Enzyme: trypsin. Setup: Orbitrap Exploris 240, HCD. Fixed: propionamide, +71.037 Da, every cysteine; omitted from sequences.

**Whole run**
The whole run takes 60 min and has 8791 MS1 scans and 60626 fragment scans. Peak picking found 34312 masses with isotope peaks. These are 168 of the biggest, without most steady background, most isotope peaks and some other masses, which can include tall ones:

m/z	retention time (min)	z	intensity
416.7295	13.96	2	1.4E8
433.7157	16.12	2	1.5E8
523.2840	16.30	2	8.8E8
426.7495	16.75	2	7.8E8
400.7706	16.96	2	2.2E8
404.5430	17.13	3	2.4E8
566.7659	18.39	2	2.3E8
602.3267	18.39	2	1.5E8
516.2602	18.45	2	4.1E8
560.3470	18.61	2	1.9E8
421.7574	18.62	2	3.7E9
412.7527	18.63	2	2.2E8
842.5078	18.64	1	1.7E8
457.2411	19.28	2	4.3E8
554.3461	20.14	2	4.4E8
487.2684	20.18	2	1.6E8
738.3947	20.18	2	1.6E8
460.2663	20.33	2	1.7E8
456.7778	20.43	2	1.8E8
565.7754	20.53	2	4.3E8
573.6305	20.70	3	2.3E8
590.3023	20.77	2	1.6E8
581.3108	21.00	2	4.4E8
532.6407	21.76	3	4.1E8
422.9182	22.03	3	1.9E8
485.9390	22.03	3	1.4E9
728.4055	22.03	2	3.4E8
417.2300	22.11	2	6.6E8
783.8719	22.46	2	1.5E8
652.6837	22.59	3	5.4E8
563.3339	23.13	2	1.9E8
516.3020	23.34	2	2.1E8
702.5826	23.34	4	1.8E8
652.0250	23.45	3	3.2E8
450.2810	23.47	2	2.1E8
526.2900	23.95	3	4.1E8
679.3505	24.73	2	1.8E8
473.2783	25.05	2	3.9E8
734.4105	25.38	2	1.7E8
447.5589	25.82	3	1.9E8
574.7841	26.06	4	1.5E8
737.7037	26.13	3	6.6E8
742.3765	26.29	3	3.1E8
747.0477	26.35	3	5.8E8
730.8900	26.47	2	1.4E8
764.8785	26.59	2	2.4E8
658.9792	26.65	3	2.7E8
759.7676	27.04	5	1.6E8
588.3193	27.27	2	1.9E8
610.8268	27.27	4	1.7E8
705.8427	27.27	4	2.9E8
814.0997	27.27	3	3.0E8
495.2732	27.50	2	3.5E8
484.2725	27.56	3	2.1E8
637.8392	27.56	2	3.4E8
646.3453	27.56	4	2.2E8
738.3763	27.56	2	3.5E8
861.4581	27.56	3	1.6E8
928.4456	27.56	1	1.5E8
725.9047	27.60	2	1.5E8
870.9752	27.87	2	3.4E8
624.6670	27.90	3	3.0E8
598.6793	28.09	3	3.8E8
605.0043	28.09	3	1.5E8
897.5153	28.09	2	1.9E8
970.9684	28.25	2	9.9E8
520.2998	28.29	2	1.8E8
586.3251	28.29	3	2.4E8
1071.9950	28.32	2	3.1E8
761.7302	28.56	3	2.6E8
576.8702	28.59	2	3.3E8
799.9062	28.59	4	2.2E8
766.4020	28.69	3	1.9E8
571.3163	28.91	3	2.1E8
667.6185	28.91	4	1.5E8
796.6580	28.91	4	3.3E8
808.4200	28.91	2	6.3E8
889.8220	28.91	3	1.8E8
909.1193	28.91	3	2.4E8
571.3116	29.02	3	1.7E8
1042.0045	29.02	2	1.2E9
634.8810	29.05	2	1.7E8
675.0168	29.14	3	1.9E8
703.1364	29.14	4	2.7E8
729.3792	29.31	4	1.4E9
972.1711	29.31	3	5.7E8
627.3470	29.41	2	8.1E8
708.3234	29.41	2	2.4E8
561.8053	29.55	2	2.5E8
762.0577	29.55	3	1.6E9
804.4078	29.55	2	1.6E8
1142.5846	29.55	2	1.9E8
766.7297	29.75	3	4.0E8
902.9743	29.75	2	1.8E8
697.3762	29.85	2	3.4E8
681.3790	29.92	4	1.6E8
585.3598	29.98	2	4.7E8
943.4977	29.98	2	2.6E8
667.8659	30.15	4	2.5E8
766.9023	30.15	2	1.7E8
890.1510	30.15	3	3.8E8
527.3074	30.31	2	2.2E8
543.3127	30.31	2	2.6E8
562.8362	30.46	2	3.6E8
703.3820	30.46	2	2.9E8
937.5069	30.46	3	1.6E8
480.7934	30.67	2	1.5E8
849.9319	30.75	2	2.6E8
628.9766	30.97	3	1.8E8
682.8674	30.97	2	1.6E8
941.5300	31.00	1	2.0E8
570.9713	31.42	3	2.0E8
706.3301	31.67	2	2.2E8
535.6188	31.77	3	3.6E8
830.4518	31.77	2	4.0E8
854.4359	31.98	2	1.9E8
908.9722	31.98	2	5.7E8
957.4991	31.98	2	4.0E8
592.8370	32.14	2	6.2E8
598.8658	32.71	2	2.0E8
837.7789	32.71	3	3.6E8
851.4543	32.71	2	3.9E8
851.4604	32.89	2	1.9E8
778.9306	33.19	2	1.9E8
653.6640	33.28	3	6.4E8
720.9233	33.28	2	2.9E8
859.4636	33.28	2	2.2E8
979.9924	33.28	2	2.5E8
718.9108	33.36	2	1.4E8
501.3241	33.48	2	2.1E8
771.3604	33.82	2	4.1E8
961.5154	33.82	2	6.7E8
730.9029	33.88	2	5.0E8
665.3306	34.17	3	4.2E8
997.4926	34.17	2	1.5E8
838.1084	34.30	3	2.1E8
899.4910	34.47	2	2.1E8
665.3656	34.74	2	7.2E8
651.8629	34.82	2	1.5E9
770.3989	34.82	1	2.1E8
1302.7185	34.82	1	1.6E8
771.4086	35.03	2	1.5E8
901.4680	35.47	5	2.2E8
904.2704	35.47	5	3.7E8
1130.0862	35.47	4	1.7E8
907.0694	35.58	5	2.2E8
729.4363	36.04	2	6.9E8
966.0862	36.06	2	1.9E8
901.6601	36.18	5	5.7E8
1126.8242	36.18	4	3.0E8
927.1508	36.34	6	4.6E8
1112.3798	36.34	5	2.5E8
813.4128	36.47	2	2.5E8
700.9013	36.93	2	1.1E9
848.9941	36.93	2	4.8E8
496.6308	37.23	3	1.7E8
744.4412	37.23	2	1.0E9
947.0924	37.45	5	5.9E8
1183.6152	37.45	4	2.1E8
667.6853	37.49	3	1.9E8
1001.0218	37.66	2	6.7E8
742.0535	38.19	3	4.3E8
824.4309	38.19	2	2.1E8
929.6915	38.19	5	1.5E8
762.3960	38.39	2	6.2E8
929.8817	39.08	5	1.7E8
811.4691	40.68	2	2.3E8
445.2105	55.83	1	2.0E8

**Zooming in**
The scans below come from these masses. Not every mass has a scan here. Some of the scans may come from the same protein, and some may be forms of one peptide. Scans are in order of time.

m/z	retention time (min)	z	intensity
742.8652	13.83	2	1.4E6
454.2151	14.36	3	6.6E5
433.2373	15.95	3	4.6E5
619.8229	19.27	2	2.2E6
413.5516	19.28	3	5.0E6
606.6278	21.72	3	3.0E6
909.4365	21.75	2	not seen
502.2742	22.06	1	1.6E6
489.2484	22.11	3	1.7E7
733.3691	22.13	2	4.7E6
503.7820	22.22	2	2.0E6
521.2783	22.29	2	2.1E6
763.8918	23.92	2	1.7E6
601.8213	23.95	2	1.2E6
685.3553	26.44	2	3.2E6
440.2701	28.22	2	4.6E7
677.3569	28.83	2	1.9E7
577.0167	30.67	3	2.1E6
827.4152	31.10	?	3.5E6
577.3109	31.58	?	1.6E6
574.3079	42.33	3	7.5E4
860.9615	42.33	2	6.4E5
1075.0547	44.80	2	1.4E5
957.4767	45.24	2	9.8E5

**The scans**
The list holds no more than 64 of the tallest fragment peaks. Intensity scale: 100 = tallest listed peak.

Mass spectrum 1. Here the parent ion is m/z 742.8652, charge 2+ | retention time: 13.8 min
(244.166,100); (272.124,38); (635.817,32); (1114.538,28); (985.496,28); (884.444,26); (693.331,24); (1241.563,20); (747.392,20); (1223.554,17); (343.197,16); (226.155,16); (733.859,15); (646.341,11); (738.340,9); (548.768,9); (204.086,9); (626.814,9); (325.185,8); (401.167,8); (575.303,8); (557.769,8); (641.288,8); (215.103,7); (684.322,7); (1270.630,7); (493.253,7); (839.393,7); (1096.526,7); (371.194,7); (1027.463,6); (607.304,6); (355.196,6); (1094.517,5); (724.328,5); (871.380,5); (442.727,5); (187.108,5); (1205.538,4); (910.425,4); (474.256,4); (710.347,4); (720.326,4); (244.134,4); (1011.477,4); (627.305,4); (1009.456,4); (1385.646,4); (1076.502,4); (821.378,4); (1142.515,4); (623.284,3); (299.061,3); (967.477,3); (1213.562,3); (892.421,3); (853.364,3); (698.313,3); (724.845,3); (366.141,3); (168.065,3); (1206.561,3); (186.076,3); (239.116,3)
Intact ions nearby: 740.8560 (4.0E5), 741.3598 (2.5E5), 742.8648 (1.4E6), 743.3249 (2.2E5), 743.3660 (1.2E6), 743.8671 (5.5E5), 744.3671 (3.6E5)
Top hit: VDGVETHTATTEPK
Probability correct: 99%
Other contenders: -
Marked peaks: a2 = 187.108; b2 = 215.103; y2-H2O = 226.155; int(TH) = 239.116; y2 = 244.166; b3 = 272.124; a4 = 343.197; y3-H2O = 355.196; b4 = 371.194; int(DGVE) = 401.167; y8++ = 442.727; y4 = 474.256; y9++ = 493.253; y10-H2O++ = 548.768; y10++ = 557.769; y5 = 575.303; y11++ = 607.304; y12-H2O++ = 626.814; y12-NH3++ = 627.305; y12++ = 635.817; y6 = 646.341; y13-H2O++ = 684.322; y13++ = 693.331; a7 = 710.347; b7-H2O = 720.326; prec-H2O++ = 733.859; b7 = 738.340; y7 = 747.392; b8-H2O = 821.378; b8 = 839.393; y8 = 884.444; b9-H2O = 892.421; b9 = 910.425; y9-H2O = 967.477; y9 = 985.496; b10 = 1011.477; b11-H2O = 1094.517; y10-H2O = 1096.526; y10 = 1114.538; a12 = 1213.562; b12-H2O = 1223.554; b12 = 1241.563; y12 = 1270.630; y13 = 1385.646

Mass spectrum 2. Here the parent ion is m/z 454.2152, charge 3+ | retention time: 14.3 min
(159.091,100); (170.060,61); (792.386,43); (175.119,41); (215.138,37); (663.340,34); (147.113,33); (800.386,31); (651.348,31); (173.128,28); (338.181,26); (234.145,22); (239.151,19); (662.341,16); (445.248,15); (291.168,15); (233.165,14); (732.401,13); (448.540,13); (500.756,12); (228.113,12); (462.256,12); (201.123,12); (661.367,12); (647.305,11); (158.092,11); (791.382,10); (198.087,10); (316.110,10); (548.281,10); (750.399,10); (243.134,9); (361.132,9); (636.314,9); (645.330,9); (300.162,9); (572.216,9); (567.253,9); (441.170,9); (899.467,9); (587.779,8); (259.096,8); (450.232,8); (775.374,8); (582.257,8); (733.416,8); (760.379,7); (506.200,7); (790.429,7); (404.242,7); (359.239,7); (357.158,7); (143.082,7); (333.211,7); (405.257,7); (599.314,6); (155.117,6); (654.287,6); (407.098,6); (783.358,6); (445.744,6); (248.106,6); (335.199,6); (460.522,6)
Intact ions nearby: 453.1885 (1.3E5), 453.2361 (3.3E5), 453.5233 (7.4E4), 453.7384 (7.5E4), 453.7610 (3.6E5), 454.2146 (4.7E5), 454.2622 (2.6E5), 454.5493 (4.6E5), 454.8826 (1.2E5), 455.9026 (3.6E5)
Top hit: WCTVSNHEVSK
Probability correct: 99%
Other contenders: -
Marked peaks: y1 = 147.113; imm(W) = 159.091; y2 = 234.145; y5++ = 300.162; y3 = 333.211; b2 = 361.132; prec-NH3+++ = 448.540; y8++ = 450.232; y4 = 462.256; y9++ = 500.756; b8-NH3++ = 506.200; y10++ = 587.779; y5 = 599.314; y7-NH3 = 783.358; y7 = 800.386

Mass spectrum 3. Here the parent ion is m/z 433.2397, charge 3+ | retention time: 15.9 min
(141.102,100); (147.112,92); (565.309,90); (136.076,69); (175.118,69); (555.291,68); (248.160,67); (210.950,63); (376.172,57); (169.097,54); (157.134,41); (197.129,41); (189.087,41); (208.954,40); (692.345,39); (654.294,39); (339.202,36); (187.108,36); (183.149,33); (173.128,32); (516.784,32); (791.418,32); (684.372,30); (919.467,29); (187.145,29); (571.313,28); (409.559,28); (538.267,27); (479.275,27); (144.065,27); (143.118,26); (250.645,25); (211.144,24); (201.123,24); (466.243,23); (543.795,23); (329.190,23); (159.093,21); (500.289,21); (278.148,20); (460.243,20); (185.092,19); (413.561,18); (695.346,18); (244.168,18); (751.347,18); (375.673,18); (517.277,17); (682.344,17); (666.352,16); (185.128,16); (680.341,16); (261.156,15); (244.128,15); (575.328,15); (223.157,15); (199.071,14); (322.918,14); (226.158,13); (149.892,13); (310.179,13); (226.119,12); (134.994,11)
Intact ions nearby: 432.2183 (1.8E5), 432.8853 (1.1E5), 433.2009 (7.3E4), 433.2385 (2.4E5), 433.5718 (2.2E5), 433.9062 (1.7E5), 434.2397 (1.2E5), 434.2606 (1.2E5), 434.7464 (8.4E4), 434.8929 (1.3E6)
Top hit: APPLQVHPEGPR
Probability correct: 99%
Other contenders: -
Marked peaks: a2 = 141.102; b2 = 169.097; y1 = 175.118; y5++ = 278.148; y3 = 329.190; int(PLQ) = 339.202; y11+++ = 409.559; y8++ = 460.243; y9++ = 516.784; y5-NH3 = 538.267; y5 = 555.291; y10++ = 565.309; int(PLQVH) = 575.328; y6 = 692.345; y7 = 791.418; y8 = 919.467

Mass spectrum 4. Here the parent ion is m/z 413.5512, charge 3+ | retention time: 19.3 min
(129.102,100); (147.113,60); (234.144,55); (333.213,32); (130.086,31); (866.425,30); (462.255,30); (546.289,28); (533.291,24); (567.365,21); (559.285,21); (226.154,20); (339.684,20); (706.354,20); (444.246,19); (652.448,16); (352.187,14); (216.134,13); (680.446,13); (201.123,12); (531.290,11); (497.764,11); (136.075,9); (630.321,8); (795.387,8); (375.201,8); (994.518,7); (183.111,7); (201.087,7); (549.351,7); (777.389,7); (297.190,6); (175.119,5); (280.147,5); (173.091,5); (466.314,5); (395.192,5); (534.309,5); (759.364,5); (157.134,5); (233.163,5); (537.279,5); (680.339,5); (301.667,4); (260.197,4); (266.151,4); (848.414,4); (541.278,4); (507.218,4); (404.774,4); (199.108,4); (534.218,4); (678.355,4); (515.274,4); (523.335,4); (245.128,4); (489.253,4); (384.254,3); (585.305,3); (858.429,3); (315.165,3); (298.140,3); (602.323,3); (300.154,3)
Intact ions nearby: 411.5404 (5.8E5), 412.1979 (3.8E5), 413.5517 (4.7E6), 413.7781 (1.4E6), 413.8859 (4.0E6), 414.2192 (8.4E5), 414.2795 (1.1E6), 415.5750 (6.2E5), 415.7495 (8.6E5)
Top hit: FPKADFAEVSK
Probability correct: 99%
Other contenders: -
Marked peaks: y1-H2O = 129.102; y1-NH3 = 130.086; y1 = 147.113; int(AE-CO) = 173.091; int(AE) = 201.087; y2-H2O = 216.134; int(PK) = 226.154; y2 = 234.144; b2 = 245.128; b5++ = 280.147; int(PKA) = 297.190; int(AEV) = 300.154; int(KAD) = 315.165; y3 = 333.213; y4-H2O = 444.246; y4 = 462.255; y9-NH3++ = 489.253; y9++ = 497.764; a5 = 531.290; y5 = 533.291; y10-H2O++ = 537.279; b5-H2O = 541.278; y10++ = 546.289; b5 = 559.285; int(PKADFA) = 630.321; a6 = 678.355; b6 = 706.354; b7 = 777.389; y7 = 795.387; y8-H2O = 848.414; y8 = 866.425; y9 = 994.518

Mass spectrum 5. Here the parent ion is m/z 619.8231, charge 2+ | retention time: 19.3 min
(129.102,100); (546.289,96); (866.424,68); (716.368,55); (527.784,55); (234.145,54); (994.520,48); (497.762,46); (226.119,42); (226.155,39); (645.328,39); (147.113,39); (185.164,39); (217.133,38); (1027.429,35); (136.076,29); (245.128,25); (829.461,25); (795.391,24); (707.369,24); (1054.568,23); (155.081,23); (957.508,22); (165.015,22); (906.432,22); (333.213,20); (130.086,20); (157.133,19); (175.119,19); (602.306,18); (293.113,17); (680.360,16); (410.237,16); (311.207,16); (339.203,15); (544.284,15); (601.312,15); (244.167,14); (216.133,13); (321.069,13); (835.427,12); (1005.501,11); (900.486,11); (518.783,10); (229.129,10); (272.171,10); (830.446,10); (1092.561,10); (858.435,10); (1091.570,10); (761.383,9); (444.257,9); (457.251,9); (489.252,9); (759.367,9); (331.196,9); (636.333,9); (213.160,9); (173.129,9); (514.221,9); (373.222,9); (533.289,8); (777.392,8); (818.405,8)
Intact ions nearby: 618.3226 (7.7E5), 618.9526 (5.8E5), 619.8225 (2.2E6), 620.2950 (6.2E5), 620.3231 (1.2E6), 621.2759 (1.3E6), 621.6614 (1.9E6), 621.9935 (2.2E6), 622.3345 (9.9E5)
Same neutral mass as scan 4, in a different charge state and at about the same time. Recurring here: that scan's y2, y3, y5, y7, y8, y9, y9++ and y10++.
Top hit: FPKADFAEVSK
Probability correct: 99%
Other contenders: -
Marked peaks: y1-H2O = 129.102; y1-NH3 = 130.086; y1 = 147.113; y2-H2O = 216.133; a2 = 217.133; y2 = 234.145; b2 = 245.128; y3 = 333.213; b3 = 373.222; b4 = 444.257; y9-NH3++ = 489.252; y9++ = 497.762; y5 = 533.289; y10++ = 546.289; y6 = 680.360; b7 = 777.392; y7 = 795.391; y8 = 866.424; b8 = 906.432; y9 = 994.520; b9 = 1005.501; y10 = 1091.570
Likely interfering peptide: ALPGALATSGQPR (2+), giving y1 = 175.119; y2 = 272.171; b4 = 339.203; b5 = 410.237; y4 = 457.251; y5 = 544.284; y6 = 645.328; y7 = 716.368; y9 = 900.486; y10 = 957.508; y11 = 1054.568

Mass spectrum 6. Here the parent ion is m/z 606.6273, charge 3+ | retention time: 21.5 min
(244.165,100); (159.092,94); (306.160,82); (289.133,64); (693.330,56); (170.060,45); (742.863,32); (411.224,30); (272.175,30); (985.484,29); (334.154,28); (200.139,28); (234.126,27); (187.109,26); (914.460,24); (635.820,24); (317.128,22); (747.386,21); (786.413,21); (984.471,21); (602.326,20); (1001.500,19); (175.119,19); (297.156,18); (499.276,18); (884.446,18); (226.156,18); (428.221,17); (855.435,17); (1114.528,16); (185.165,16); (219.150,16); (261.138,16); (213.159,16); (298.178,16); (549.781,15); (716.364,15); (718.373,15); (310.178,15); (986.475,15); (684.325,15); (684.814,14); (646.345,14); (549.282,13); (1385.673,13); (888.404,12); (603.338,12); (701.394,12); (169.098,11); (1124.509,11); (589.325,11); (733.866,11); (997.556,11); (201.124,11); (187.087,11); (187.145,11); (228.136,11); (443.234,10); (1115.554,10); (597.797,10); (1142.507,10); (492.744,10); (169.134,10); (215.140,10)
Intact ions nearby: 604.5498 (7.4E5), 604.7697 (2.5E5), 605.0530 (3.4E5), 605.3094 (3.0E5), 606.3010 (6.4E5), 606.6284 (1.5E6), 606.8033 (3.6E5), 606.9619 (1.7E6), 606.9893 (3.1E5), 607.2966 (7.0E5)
Relative to scan 1, this peptide measures about 333.14 Da heavier. Recurring here: scan 1's y6, y7, y8, y9, y10, y12++, y13 and y13++.
Top hit: WFVDGVETHTATTEPK
Probability correct: 99%
Other contenders: -
Marked peaks: imm(W) = 159.092; y3++ = 187.109; y2-H2O = 226.156; y2 = 244.165; a2 = 306.160; b2 = 334.154; y12++ = 635.820; y6 = 646.345; y13-H2O++ = 684.325; y13-NH3++ = 684.814; y13++ = 693.330; y14-H2O++ = 733.866; y14++ = 742.863; y7 = 747.386; y8 = 884.446; y9 = 985.484; y10 = 1114.528; y13 = 1385.673

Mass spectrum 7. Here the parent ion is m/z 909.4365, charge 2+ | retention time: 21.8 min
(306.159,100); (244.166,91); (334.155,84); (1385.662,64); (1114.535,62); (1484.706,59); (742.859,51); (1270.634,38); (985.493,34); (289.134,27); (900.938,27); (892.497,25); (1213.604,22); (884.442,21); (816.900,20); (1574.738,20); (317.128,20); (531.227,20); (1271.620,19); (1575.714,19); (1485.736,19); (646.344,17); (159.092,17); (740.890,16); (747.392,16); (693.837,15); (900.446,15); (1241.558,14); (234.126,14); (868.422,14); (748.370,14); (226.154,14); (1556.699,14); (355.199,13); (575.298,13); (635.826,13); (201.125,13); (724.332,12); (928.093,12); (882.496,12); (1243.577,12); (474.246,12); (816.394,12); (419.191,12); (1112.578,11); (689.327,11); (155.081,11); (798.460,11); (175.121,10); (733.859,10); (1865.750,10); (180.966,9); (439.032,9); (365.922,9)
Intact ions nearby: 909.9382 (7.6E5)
Same neutral mass as scan 6, in a different charge state and at about the same time. The peaks in common include that scan's y6, y7, y8, y9, y10, y12++, y13 and y14++.
Top hit: WFVDGVETHTATTEPK
Probability correct: 99%
Other contenders: -
Marked peaks: imm(W) = 159.092; y2-H2O = 226.154; y2 = 244.166; a2 = 306.159; b2 = 334.155; y3-H2O = 355.199; int(FVDG) = 419.191; y5 = 575.298; y12++ = 635.826; y6 = 646.344; y14-H2O++ = 733.859; y14++ = 742.859; y7 = 747.392; y15++ = 816.394; y15++ M+1 = 816.900; y8 = 884.442; prec-H2O++ = 900.446; prec-NH3++ = 900.938; y9 = 985.493; y10 = 1114.535; y11 = 1213.604; b11 = 1243.577; y12 = 1270.634; y13 = 1385.662; y14 = 1484.706; b14-H2O = 1556.699; b14 = 1574.738

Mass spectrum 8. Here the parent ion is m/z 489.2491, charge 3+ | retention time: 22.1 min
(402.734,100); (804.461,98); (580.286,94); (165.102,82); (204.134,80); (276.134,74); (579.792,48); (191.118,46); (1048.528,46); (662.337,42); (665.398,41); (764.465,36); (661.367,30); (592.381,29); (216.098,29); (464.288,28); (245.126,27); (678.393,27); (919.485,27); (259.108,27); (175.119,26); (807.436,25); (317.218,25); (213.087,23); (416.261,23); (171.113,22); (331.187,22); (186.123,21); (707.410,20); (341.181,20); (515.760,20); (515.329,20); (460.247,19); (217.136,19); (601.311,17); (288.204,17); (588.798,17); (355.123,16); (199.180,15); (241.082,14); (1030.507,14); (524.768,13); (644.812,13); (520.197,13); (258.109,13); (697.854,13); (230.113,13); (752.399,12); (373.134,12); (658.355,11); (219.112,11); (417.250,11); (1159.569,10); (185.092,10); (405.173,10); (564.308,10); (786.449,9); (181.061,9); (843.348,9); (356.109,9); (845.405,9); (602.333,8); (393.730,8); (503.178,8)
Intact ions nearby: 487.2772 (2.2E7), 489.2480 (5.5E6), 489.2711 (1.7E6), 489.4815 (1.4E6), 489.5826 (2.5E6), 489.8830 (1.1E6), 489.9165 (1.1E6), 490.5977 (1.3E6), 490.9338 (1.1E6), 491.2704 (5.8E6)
Top hit: AAFQEDPDKFLGK
Probability correct: 99%
Other contenders: -
Marked peaks: int(LG) = 171.113; int(DP-CO) = 185.092; y2-H2O = 186.123; int(AF-CO) = 191.118; y2 = 204.134; int(DP) = 213.087; int(AF) = 219.112; int(QE-CO) = 230.113; int(QE) = 258.109; int(FQ) = 276.134; y3 = 317.218; int(PDK) = 341.181; int(QED-H2O) = 355.123; int(QED) = 373.134; y7-H2O++ = 393.730; y7++ = 402.734; y8++ = 460.247; y4 = 464.288; y9-H2O++ = 515.760; y9++ = 524.768; y10-H2O++ = 579.792; y10-NH3++ = 580.286; y10++ = 588.798; y5 = 592.381; int(PDKFLG) = 658.355; y11++ = 662.337; y12++ = 697.854; y6 = 707.410; y7-H2O = 786.449; y7 = 804.461; y8 = 919.485; y9 = 1048.528; y10-NH3 = 1159.569

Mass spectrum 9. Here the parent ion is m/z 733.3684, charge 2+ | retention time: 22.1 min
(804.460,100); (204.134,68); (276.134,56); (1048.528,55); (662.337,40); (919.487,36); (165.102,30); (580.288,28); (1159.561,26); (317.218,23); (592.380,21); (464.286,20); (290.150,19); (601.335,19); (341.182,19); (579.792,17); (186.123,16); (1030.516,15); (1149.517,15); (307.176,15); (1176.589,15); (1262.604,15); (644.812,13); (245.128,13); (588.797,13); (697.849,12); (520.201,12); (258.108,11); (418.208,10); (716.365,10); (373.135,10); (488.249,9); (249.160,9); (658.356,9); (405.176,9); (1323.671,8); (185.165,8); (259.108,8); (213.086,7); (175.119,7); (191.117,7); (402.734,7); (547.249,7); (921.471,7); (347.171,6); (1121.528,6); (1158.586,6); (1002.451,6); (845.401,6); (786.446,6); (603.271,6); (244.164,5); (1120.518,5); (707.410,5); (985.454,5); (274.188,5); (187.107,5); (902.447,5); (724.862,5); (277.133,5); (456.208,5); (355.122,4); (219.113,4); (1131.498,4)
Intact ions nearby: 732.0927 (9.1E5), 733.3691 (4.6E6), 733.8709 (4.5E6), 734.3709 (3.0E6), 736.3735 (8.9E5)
The same neutral mass as scan 8, in a different charge state and at about the same time. The peaks in common include that scan's y6, y7, y7++, y8, y9, y10++, y11++ and y12++.
Top hit: AAFQEDPDKFLGK
Probability correct: 99%
Other contenders: -
Marked peaks: y2-H2O = 186.123; y2-NH3 = 187.107; int(AF-CO) = 191.117; y2 = 204.134; int(DP) = 213.086; int(AF) = 219.113; int(QE) = 258.108; int(FQ) = 276.134; b3 = 290.150; y3 = 317.218; int(PDK) = 341.182; int(AFQ) = 347.171; int(QED-H2O) = 355.122; int(QED) = 373.135; y7++ = 402.734; int(FQE) = 405.176; b4 = 418.208; int(DPDK) = 456.208; y4 = 464.286; int(PDKF) = 488.249; int(FQED) = 520.201; b5 = 547.249; y10-H2O++ = 579.792; y10-NH3++ = 580.288; y10++ = 588.797; y5 = 592.380; int(PDKFL) = 601.335; int(PDKFLG) = 658.356; y11++ = 662.337; y12++ = 697.849; y6 = 707.410; prec-NH3++ = 724.862; y7-H2O = 786.446; y7 = 804.460; y8 = 919.487; b9 = 1002.451; y9-H2O = 1030.516; y9 = 1048.528; a10 = 1121.528; b10 = 1149.517; y10-H2O = 1158.586; y10-NH3 = 1159.561; y10 = 1176.589; b11 = 1262.604

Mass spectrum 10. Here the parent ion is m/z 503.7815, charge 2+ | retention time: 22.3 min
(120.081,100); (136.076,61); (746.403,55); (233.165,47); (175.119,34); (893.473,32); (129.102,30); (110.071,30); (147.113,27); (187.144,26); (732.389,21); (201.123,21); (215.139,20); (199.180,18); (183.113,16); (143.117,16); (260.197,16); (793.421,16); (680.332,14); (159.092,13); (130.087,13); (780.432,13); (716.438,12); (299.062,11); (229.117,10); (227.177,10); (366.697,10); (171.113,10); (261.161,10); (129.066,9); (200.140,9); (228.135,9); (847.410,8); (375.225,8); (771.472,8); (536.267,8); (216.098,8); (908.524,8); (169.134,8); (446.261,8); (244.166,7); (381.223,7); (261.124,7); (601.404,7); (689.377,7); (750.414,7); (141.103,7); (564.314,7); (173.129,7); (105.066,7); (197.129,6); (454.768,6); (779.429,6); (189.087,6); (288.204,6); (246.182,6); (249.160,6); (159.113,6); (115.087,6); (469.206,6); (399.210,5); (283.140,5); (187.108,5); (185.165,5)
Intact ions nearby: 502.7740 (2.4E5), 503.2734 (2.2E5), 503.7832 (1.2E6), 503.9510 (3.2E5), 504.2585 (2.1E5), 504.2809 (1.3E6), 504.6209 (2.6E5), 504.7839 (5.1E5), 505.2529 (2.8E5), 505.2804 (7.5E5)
Top hit: IFGGSVADIK
Probability correct: 99%
Other contenders: -
Marked peaks: imm(F) = 120.081; y1-H2O = 129.102; y1-NH3 = 130.087; y1 = 147.113; a2 = 233.165; y2 = 260.197; b2 = 261.161; y3 = 375.225; y4 = 446.261; y7 = 689.377; y8 = 746.403; y9 = 893.473

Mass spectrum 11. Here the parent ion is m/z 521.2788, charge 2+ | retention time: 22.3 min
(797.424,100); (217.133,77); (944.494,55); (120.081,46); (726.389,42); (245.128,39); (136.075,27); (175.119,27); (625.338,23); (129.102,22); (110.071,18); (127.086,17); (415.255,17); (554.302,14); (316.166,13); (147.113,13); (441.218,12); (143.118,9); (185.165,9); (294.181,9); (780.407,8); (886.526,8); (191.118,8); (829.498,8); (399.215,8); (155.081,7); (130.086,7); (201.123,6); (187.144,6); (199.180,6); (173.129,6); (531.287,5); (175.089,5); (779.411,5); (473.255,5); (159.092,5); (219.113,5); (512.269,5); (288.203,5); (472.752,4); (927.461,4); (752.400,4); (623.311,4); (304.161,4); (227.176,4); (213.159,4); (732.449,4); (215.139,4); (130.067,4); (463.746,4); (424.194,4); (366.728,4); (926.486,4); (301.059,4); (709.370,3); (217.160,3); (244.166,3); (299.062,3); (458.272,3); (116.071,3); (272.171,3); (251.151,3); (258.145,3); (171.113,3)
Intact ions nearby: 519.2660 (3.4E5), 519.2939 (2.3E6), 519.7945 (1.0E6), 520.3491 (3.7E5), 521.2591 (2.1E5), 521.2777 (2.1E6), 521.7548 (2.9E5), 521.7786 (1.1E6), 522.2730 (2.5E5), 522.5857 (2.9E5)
Top hit: PFATALHER
Probability correct: 99%
Other contenders: -
Marked peaks: imm(H) = 110.071; imm(F) = 120.081; y1 = 175.119; int(FA-CO) = 191.118; a2 = 217.133; int(FA) = 219.113; b2 = 245.128; int(LH) = 251.151; y2 = 304.161; b3 = 316.166; y7++ = 399.215; y3-NH3 = 424.194; y3 = 441.218; y8-H2O++ = 463.746; y8++ = 472.752; y8++ M+1 = 473.255; prec-H2O++ = 512.269; y4 = 554.302; y5 = 625.338; y6-NH3 = 709.370; y6 = 726.389; y7-H2O = 779.411; y7-NH3 = 780.407; y7 = 797.424; y8-H2O = 926.486; y8-NH3 = 927.461; y8 = 944.494

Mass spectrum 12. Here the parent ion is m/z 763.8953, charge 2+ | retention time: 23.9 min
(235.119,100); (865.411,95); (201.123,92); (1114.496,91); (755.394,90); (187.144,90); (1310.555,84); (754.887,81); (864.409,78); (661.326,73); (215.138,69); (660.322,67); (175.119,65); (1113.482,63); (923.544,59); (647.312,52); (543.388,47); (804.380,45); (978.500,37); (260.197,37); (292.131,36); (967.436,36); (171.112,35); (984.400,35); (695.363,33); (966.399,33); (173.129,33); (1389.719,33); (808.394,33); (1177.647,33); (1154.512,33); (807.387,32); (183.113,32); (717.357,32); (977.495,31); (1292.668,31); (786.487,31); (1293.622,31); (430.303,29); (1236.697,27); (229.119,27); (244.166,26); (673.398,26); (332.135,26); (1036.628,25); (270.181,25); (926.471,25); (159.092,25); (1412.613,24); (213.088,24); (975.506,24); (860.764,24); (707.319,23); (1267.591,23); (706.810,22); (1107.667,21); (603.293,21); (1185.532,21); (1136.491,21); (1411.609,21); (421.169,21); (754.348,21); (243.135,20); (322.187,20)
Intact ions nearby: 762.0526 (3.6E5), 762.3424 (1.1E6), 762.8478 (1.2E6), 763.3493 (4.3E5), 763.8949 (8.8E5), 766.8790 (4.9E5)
Top hit: HPDYQEVDIGLIK
Probability correct: 99%
Other contenders: -
Marked peaks: b2 = 235.119; y2 = 260.197; b3-H2O = 332.135; int(YQE) = 421.169; y4 = 430.303; y5 = 543.388; y12++ = 695.363; prec-H2O++ = 754.887; prec-NH3++ = 755.394; b8-H2O = 966.399; b8 = 984.400; b10-H2O = 1136.491; b10 = 1154.512; y10 = 1177.647; b11 = 1267.591; y11 = 1292.668; y12 = 1389.719

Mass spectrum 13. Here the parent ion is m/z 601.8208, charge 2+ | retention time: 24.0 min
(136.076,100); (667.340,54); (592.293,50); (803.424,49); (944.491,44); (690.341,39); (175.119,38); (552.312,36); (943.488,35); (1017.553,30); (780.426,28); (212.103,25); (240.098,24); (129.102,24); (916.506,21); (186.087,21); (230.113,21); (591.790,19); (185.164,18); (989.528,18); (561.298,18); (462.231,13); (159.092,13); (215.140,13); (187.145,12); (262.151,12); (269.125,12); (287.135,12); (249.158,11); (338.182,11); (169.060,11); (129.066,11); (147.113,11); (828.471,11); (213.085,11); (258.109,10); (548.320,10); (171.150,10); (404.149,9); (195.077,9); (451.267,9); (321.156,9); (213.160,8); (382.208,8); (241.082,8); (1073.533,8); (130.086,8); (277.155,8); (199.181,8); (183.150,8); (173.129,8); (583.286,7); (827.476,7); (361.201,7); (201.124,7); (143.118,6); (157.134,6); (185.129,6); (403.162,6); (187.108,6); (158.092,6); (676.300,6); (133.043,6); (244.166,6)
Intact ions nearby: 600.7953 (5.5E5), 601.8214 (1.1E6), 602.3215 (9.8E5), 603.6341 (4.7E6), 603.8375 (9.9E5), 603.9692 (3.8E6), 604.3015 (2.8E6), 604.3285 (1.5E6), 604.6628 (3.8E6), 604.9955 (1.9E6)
Top hit: GQTLLEVAESR
Probability correct: 99%
Other contenders: -
Marked peaks: a2 = 158.092; b2-NH3 = 169.060; y1 = 175.119; b2 = 186.087; y2 = 262.151; b3-H2O = 269.125; b3 = 287.135; b4-H2O = 382.208; y4 = 462.231; y5 = 561.298; y6 = 690.341; y7 = 803.424; y8 = 916.506; y9 = 1017.553
Likely interfering peptide: QEYLDTLYR (2+), giving b2 = 258.109; y2 = 338.182; y3 = 451.267; y4 = 552.312; y5 = 667.340; y6 = 780.426; y7 = 943.488

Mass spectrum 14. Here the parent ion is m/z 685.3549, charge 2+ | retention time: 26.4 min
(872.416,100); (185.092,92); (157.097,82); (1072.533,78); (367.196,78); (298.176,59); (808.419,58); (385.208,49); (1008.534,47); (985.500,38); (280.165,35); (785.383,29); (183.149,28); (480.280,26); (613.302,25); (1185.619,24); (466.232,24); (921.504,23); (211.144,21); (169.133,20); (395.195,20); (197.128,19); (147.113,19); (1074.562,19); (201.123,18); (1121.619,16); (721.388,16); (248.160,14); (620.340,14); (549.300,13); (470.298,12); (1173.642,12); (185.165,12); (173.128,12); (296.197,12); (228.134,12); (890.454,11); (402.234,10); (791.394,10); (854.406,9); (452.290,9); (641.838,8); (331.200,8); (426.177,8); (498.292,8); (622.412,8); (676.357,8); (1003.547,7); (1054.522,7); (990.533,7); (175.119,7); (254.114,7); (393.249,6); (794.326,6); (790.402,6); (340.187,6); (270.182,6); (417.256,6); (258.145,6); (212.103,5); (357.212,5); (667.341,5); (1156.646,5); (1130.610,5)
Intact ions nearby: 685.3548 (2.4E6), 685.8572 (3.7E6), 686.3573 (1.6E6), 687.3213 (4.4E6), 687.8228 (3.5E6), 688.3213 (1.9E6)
Top hit: SPLSISTAFAM[+15.9949]TK
Probability correct: 99%
Other contenders: -
Marked peaks: y1 = 147.113; a2 = 157.097; int(LS-CO) = 173.128; int(PL-CO) = 183.149; b2 = 185.092; int(LS) = 201.123; int(PL) = 211.144; y2 = 248.160; a3 = 270.182; b3-H2O = 280.165; b3 = 298.176; y3-CH4SO = 331.200; a4 = 357.212; b4-H2O = 367.196; b4 = 385.208; y3 = 395.195; y4-CH4SO = 402.234; y4 = 466.232; a5 = 470.298; b5-H2O = 480.280; b5 = 498.292; y5-CH4SO = 549.300; y5 = 613.302; y6-CH4SO = 620.340; y12++ = 641.838; y7-CH4SO = 721.388; y7 = 785.383; y8-CH4SO = 808.419; y8-H2O = 854.406; y8 = 872.416; y9-CH4SO = 921.504; y9 = 985.500; y10-CH4SO = 1008.534; y10-H2O = 1054.522; y10 = 1072.533; y11-CH4SO = 1121.619; y11 = 1185.619

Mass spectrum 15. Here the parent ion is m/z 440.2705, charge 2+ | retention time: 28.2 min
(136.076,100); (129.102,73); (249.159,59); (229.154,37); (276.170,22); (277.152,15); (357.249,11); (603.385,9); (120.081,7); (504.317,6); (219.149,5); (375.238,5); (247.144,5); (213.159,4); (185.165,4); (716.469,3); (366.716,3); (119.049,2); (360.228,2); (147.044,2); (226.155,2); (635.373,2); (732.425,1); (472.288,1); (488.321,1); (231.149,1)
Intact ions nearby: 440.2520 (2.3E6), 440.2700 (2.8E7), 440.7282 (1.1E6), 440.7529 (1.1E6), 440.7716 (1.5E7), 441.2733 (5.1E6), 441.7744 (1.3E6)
Top hit: YLVFKPL
Probability correct: 99%
Other contenders: -
Marked peaks: imm(F) = 120.081; imm(Y) = 136.076; int(LV-CO) = 185.165; int(LV) = 213.159; int(VF-CO) = 219.149; int(KP) = 226.155; y2 = 229.154; int(VF) = 247.144; a2 = 249.159; int(FK) = 276.170; b2 = 277.152; y3 = 357.249; int(LVF) = 360.228; int(VFK) = 375.238; int(VFKP) = 472.288; int(LVFK) = 488.321; y4 = 504.317; y5 = 603.385; y6 = 716.469

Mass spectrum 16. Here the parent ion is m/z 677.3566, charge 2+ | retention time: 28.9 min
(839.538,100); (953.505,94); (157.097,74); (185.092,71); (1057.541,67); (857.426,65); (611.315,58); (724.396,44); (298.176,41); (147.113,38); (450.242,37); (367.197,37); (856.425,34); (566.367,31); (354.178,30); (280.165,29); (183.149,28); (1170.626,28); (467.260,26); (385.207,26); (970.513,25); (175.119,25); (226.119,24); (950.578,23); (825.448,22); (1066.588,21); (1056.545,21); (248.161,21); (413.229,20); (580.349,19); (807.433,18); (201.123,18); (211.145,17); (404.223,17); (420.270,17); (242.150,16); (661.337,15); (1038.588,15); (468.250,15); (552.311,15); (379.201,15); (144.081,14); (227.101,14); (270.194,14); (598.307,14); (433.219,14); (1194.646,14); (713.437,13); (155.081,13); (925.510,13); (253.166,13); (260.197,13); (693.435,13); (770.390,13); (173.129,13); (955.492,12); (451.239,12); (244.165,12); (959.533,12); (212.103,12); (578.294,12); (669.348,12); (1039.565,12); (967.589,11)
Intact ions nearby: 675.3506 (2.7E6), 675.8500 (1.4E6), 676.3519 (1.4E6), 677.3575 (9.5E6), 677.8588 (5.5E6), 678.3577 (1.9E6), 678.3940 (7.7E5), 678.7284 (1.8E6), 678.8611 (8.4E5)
Relative to scan 14, this peptide measures about 16.00 Da lighter. Shared peaks include scan 14's b2, b3, b4, y1 and y2. Shifted by that mass: scan 14's y3 to 379.201, y4 to 450.242, y8 to 856.425, y10 to 1056.545.
Top hit: SPLSISTAFAMTK
Probability correct: 99%
Other contenders: -
Marked peaks: y1 = 147.113; a2 = 157.097; b2 = 185.092; y2 = 248.161; b3-H2O = 280.165; b3 = 298.176; b4-H2O = 367.197; y3 = 379.201; b4 = 385.207; y4 = 450.242; y8 = 856.425; y10 = 1056.545

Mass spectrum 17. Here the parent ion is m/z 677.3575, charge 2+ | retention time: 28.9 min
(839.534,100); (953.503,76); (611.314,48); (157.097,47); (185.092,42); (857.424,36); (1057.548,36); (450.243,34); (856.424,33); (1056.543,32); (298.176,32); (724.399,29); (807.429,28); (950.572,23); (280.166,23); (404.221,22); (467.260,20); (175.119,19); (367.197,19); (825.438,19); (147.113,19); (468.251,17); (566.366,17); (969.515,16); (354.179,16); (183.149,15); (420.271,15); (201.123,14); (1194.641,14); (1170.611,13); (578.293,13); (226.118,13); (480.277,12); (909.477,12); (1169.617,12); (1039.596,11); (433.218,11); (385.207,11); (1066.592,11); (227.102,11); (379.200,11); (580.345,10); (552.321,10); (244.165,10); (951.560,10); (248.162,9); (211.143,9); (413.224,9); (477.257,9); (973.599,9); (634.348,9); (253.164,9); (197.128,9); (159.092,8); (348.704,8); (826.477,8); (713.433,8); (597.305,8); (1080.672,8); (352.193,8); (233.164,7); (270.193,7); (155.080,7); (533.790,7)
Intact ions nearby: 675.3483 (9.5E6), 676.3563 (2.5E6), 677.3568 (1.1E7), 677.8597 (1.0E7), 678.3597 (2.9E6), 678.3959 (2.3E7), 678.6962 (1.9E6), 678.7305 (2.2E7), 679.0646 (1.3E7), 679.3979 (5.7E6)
The same precursor as scan 16 and at about the same time. The peaks in common include scan 16's b3, b4, y1, y2, y3, y4, y8 and y10.
Top hit: SPLSISTAFAMTK
Probability correct: 99%
Other contenders: -
Marked peaks: y1 = 147.113; a2 = 157.097; b2 = 185.092; y2 = 248.162; b3-H2O = 280.166; b3 = 298.176; b4-H2O = 367.197; y3 = 379.200; b4 = 385.207; y4 = 450.243; b5-H2O = 480.277; y5 = 597.305; y8 = 856.424; y8 M+1 = 857.424; y9 = 969.515; y10 = 1056.543; y10 M+1 = 1057.548; y11 = 1169.617; y11 M+1 = 1170.611

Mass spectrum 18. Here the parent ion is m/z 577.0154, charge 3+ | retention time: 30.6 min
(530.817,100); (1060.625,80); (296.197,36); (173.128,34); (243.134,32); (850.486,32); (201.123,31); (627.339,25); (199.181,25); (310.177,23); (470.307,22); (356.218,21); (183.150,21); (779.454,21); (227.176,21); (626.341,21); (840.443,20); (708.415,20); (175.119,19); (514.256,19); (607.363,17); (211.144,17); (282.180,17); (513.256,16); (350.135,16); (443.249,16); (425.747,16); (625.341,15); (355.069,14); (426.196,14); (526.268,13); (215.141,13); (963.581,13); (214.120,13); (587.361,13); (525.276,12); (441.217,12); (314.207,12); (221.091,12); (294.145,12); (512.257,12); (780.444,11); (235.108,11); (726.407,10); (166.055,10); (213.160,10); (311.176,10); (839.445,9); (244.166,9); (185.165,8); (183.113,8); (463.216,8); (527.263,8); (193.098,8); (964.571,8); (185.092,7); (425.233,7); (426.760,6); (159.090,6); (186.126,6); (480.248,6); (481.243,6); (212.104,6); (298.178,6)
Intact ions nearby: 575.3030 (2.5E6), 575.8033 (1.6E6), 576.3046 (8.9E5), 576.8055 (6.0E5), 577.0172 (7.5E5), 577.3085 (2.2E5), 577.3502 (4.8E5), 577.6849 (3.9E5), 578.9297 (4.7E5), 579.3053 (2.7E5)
Top hit: ISLLEIPLAATHPVVR
Probability correct: 99%
Other contenders: -
Marked peaks: a2 = 173.128; y1 = 175.119; b2-H2O = 183.113; int(IP-CO) = 183.150; int(LL-CO) = 199.181; b2 = 201.123; int(IP) = 211.144; int(LE-CO) = 215.141; int(LL) = 227.176; int(LE) = 243.134; int(PLA) = 282.180; b3-H2O = 296.197; b3 = 314.207; int(LLE) = 356.218; y8++ = 425.747; int(SLLE) = 443.249; y4 = 470.307; y10++ = 530.817; y11++ = 587.361; y5 = 607.363; y6 = 708.415; y7 = 779.454; y8 = 850.486; y9 = 963.581; y10 = 1060.625

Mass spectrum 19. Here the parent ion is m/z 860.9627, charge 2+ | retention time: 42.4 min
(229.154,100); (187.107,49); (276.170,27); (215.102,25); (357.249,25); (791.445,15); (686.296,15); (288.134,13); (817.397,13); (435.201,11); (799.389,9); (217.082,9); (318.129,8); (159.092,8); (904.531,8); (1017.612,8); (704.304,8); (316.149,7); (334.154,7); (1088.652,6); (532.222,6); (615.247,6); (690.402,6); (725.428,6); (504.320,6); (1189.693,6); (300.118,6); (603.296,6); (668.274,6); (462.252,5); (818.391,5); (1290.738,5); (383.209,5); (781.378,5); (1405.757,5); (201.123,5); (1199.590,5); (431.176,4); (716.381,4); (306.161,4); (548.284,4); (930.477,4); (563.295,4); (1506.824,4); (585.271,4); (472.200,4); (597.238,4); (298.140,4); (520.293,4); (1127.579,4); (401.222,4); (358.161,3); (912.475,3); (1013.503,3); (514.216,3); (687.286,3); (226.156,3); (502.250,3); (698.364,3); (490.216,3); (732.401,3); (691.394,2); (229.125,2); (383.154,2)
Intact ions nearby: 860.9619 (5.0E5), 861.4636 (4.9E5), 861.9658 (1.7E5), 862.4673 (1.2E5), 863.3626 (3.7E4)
Top hit: DVTDTTALITWFKPL
Probability correct: 99%
Other contenders: -
Protein: Tenascin (Tnc, Q80YX1)
Marked peaks: imm(W) = 159.092; a2 = 187.107; int(VT) = 201.123; b2 = 215.102; int(TD) = 217.082; int(KP) = 226.156; y2 = 229.154; int(FK) = 276.170; int(TW) = 288.134; b3-H2O = 298.140; int(TDT-H2O) = 300.118; int(WF-CO) = 306.161; b3 = 316.149; int(TDT) = 318.129; int(WF) = 334.154; y3 = 357.249; b4 = 431.176; int(TWF) = 435.201; int(WFK) = 462.252; y4 = 504.320; b5-H2O = 514.216; b5 = 532.222; int(ITWF) = 548.284; int(TWFK) = 563.295; b7-H2O = 686.296; y5 = 690.402; b7 = 704.304; y6 = 791.445; b8-H2O = 799.389; b8 = 817.397; y7 = 904.531; b9-H2O = 912.475; b9 = 930.477; b10-H2O = 1013.503; y8 = 1017.612; y9 = 1088.652; y10 = 1189.693; b11-H2O = 1199.590; y11 = 1290.738; y12 = 1405.757; y13 = 1506.824

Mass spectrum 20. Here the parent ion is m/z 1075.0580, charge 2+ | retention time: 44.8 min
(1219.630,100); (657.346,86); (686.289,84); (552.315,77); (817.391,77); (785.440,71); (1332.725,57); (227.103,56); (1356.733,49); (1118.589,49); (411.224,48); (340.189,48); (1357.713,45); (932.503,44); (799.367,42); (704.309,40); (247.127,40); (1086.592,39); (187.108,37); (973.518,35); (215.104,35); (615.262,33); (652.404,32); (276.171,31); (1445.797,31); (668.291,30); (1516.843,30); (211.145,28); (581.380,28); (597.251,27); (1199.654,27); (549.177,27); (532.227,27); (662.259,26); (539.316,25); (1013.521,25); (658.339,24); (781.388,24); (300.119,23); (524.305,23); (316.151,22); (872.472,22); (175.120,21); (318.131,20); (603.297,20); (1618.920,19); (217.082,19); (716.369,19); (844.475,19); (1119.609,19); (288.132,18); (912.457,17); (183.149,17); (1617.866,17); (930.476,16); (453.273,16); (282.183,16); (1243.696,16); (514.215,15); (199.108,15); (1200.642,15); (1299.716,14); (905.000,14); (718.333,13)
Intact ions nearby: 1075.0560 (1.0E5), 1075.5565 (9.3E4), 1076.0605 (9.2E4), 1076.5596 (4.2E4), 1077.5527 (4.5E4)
Against scan 19, the neutral mass is about 428.19 Da heavier. Recurring here: that scan's b2, b3, b5, b7, b8 and b9. Shifted by that mass: that scan's y2 to 657.346 (y6 here), y3 to 785.440 (y7 here), y4 to 932.503 (y8 here), y5 to 1118.589 (y9 here), y6 to 1219.630 (y10 here).
Top hit: DVTDTTALITWFKPLAEID
Probability correct: 99%
Other contenders: -
Protein: Tenascin (Tnc, Q80YX1)
Marked peaks: int(PL-CO) = 183.149; a2 = 187.108; int(PL) = 211.145; b2 = 215.104; int(TD) = 217.082; y2 = 247.127; int(FK) = 276.171; int(PLA) = 282.183; int(TW) = 288.132; int(TDT-H2O) = 300.119; b3 = 316.151; int(TDT) = 318.131; int(PLAE) = 411.224; b5-H2O = 514.215; int(PLAEI) = 524.305; b5 = 532.227; b6-H2O = 615.262; y6 = 657.346; y11-NH3++ = 658.339; b7-H2O = 686.289; b7 = 704.309; y7 = 785.440; b8-H2O = 799.367; b8 = 817.391; b9-H2O = 912.457; b9 = 930.476; y8 = 932.503; b10-H2O = 1013.521; y9 = 1118.589; y10 = 1219.630; y11 = 1332.725; y12 = 1445.797; y13 = 1516.843; y14 = 1617.866

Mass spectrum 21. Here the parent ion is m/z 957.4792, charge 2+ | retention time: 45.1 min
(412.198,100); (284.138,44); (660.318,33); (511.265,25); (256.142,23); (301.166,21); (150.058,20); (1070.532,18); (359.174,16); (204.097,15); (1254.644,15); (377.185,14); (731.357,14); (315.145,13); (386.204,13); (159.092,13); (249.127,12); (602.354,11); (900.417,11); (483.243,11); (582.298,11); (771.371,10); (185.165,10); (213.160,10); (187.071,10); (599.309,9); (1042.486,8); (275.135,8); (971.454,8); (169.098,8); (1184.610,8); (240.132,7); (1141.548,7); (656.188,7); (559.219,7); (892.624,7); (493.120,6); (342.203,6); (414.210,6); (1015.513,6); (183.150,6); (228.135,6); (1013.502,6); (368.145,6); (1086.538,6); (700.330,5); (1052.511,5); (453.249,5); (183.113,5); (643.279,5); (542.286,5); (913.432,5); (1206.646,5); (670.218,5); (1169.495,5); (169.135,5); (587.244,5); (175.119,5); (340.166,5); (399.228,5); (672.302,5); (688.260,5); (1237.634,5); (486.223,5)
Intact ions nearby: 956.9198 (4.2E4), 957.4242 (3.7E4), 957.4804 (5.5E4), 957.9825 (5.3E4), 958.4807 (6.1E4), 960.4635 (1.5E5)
Top hit: IVEGWDAELGLAPWQVM
Probability correct: 99%
Other contenders: -
Marked peaks: y1 = 150.058; imm(W) = 159.092; a2 = 185.165; b2 = 213.160; y2 = 249.127; b3 = 342.203; y3-H2O = 359.174; y3 = 377.185; b4 = 399.228; int(PWQ) = 412.198; int(PWQV) = 511.265; y5 = 660.318; b6 = 700.330; y6 = 731.357; b7 = 771.371; b8 = 900.417; b9 = 1013.502; b10-H2O = 1052.511; b10 = 1070.532; b12 = 1254.644

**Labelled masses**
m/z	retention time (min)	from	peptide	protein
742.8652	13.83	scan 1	VDGVETHTATTEPK	-
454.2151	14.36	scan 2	WCTVSNHEVSK	-
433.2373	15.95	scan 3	APPLQVHPEGPR	-
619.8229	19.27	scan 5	FPKADFAEVSK	-
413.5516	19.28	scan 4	FPKADFAEVSK	-
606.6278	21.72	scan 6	WFVDGVETHTATTEPK	-
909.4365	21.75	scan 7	WFVDGVETHTATTEPK	-
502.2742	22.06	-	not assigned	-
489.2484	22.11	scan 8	AAFQEDPDKFLGK	-
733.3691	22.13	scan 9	AAFQEDPDKFLGK	-
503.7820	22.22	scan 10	IFGGSVADIK	-
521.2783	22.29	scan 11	PFATALHER	-
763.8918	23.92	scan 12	HPDYQEVDIGLIK	-
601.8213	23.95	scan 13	GQTLLEVAESR	-
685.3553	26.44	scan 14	SPLSISTAFAM[+15.9949]TK	-
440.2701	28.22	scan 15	YLVFKPL	-
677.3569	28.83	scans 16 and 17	SPLSISTAFAMTK	-
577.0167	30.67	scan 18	ISLLEIPLAATHPVVR	-
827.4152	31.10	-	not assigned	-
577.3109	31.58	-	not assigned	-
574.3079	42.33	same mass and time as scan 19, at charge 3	DVTDTTALITWFKPL	Tnc
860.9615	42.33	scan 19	DVTDTTALITWFKPL	Tnc
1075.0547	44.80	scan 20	DVTDTTALITWFKPLAEID	Tnc
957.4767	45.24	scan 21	IVEGWDAELGLAPWQVM	-

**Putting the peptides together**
- Scans 19 and 20: 2 peptides of Tenascin (Tnc, Q80YX1). These scans cover residues 813-831 of its 2110 residues.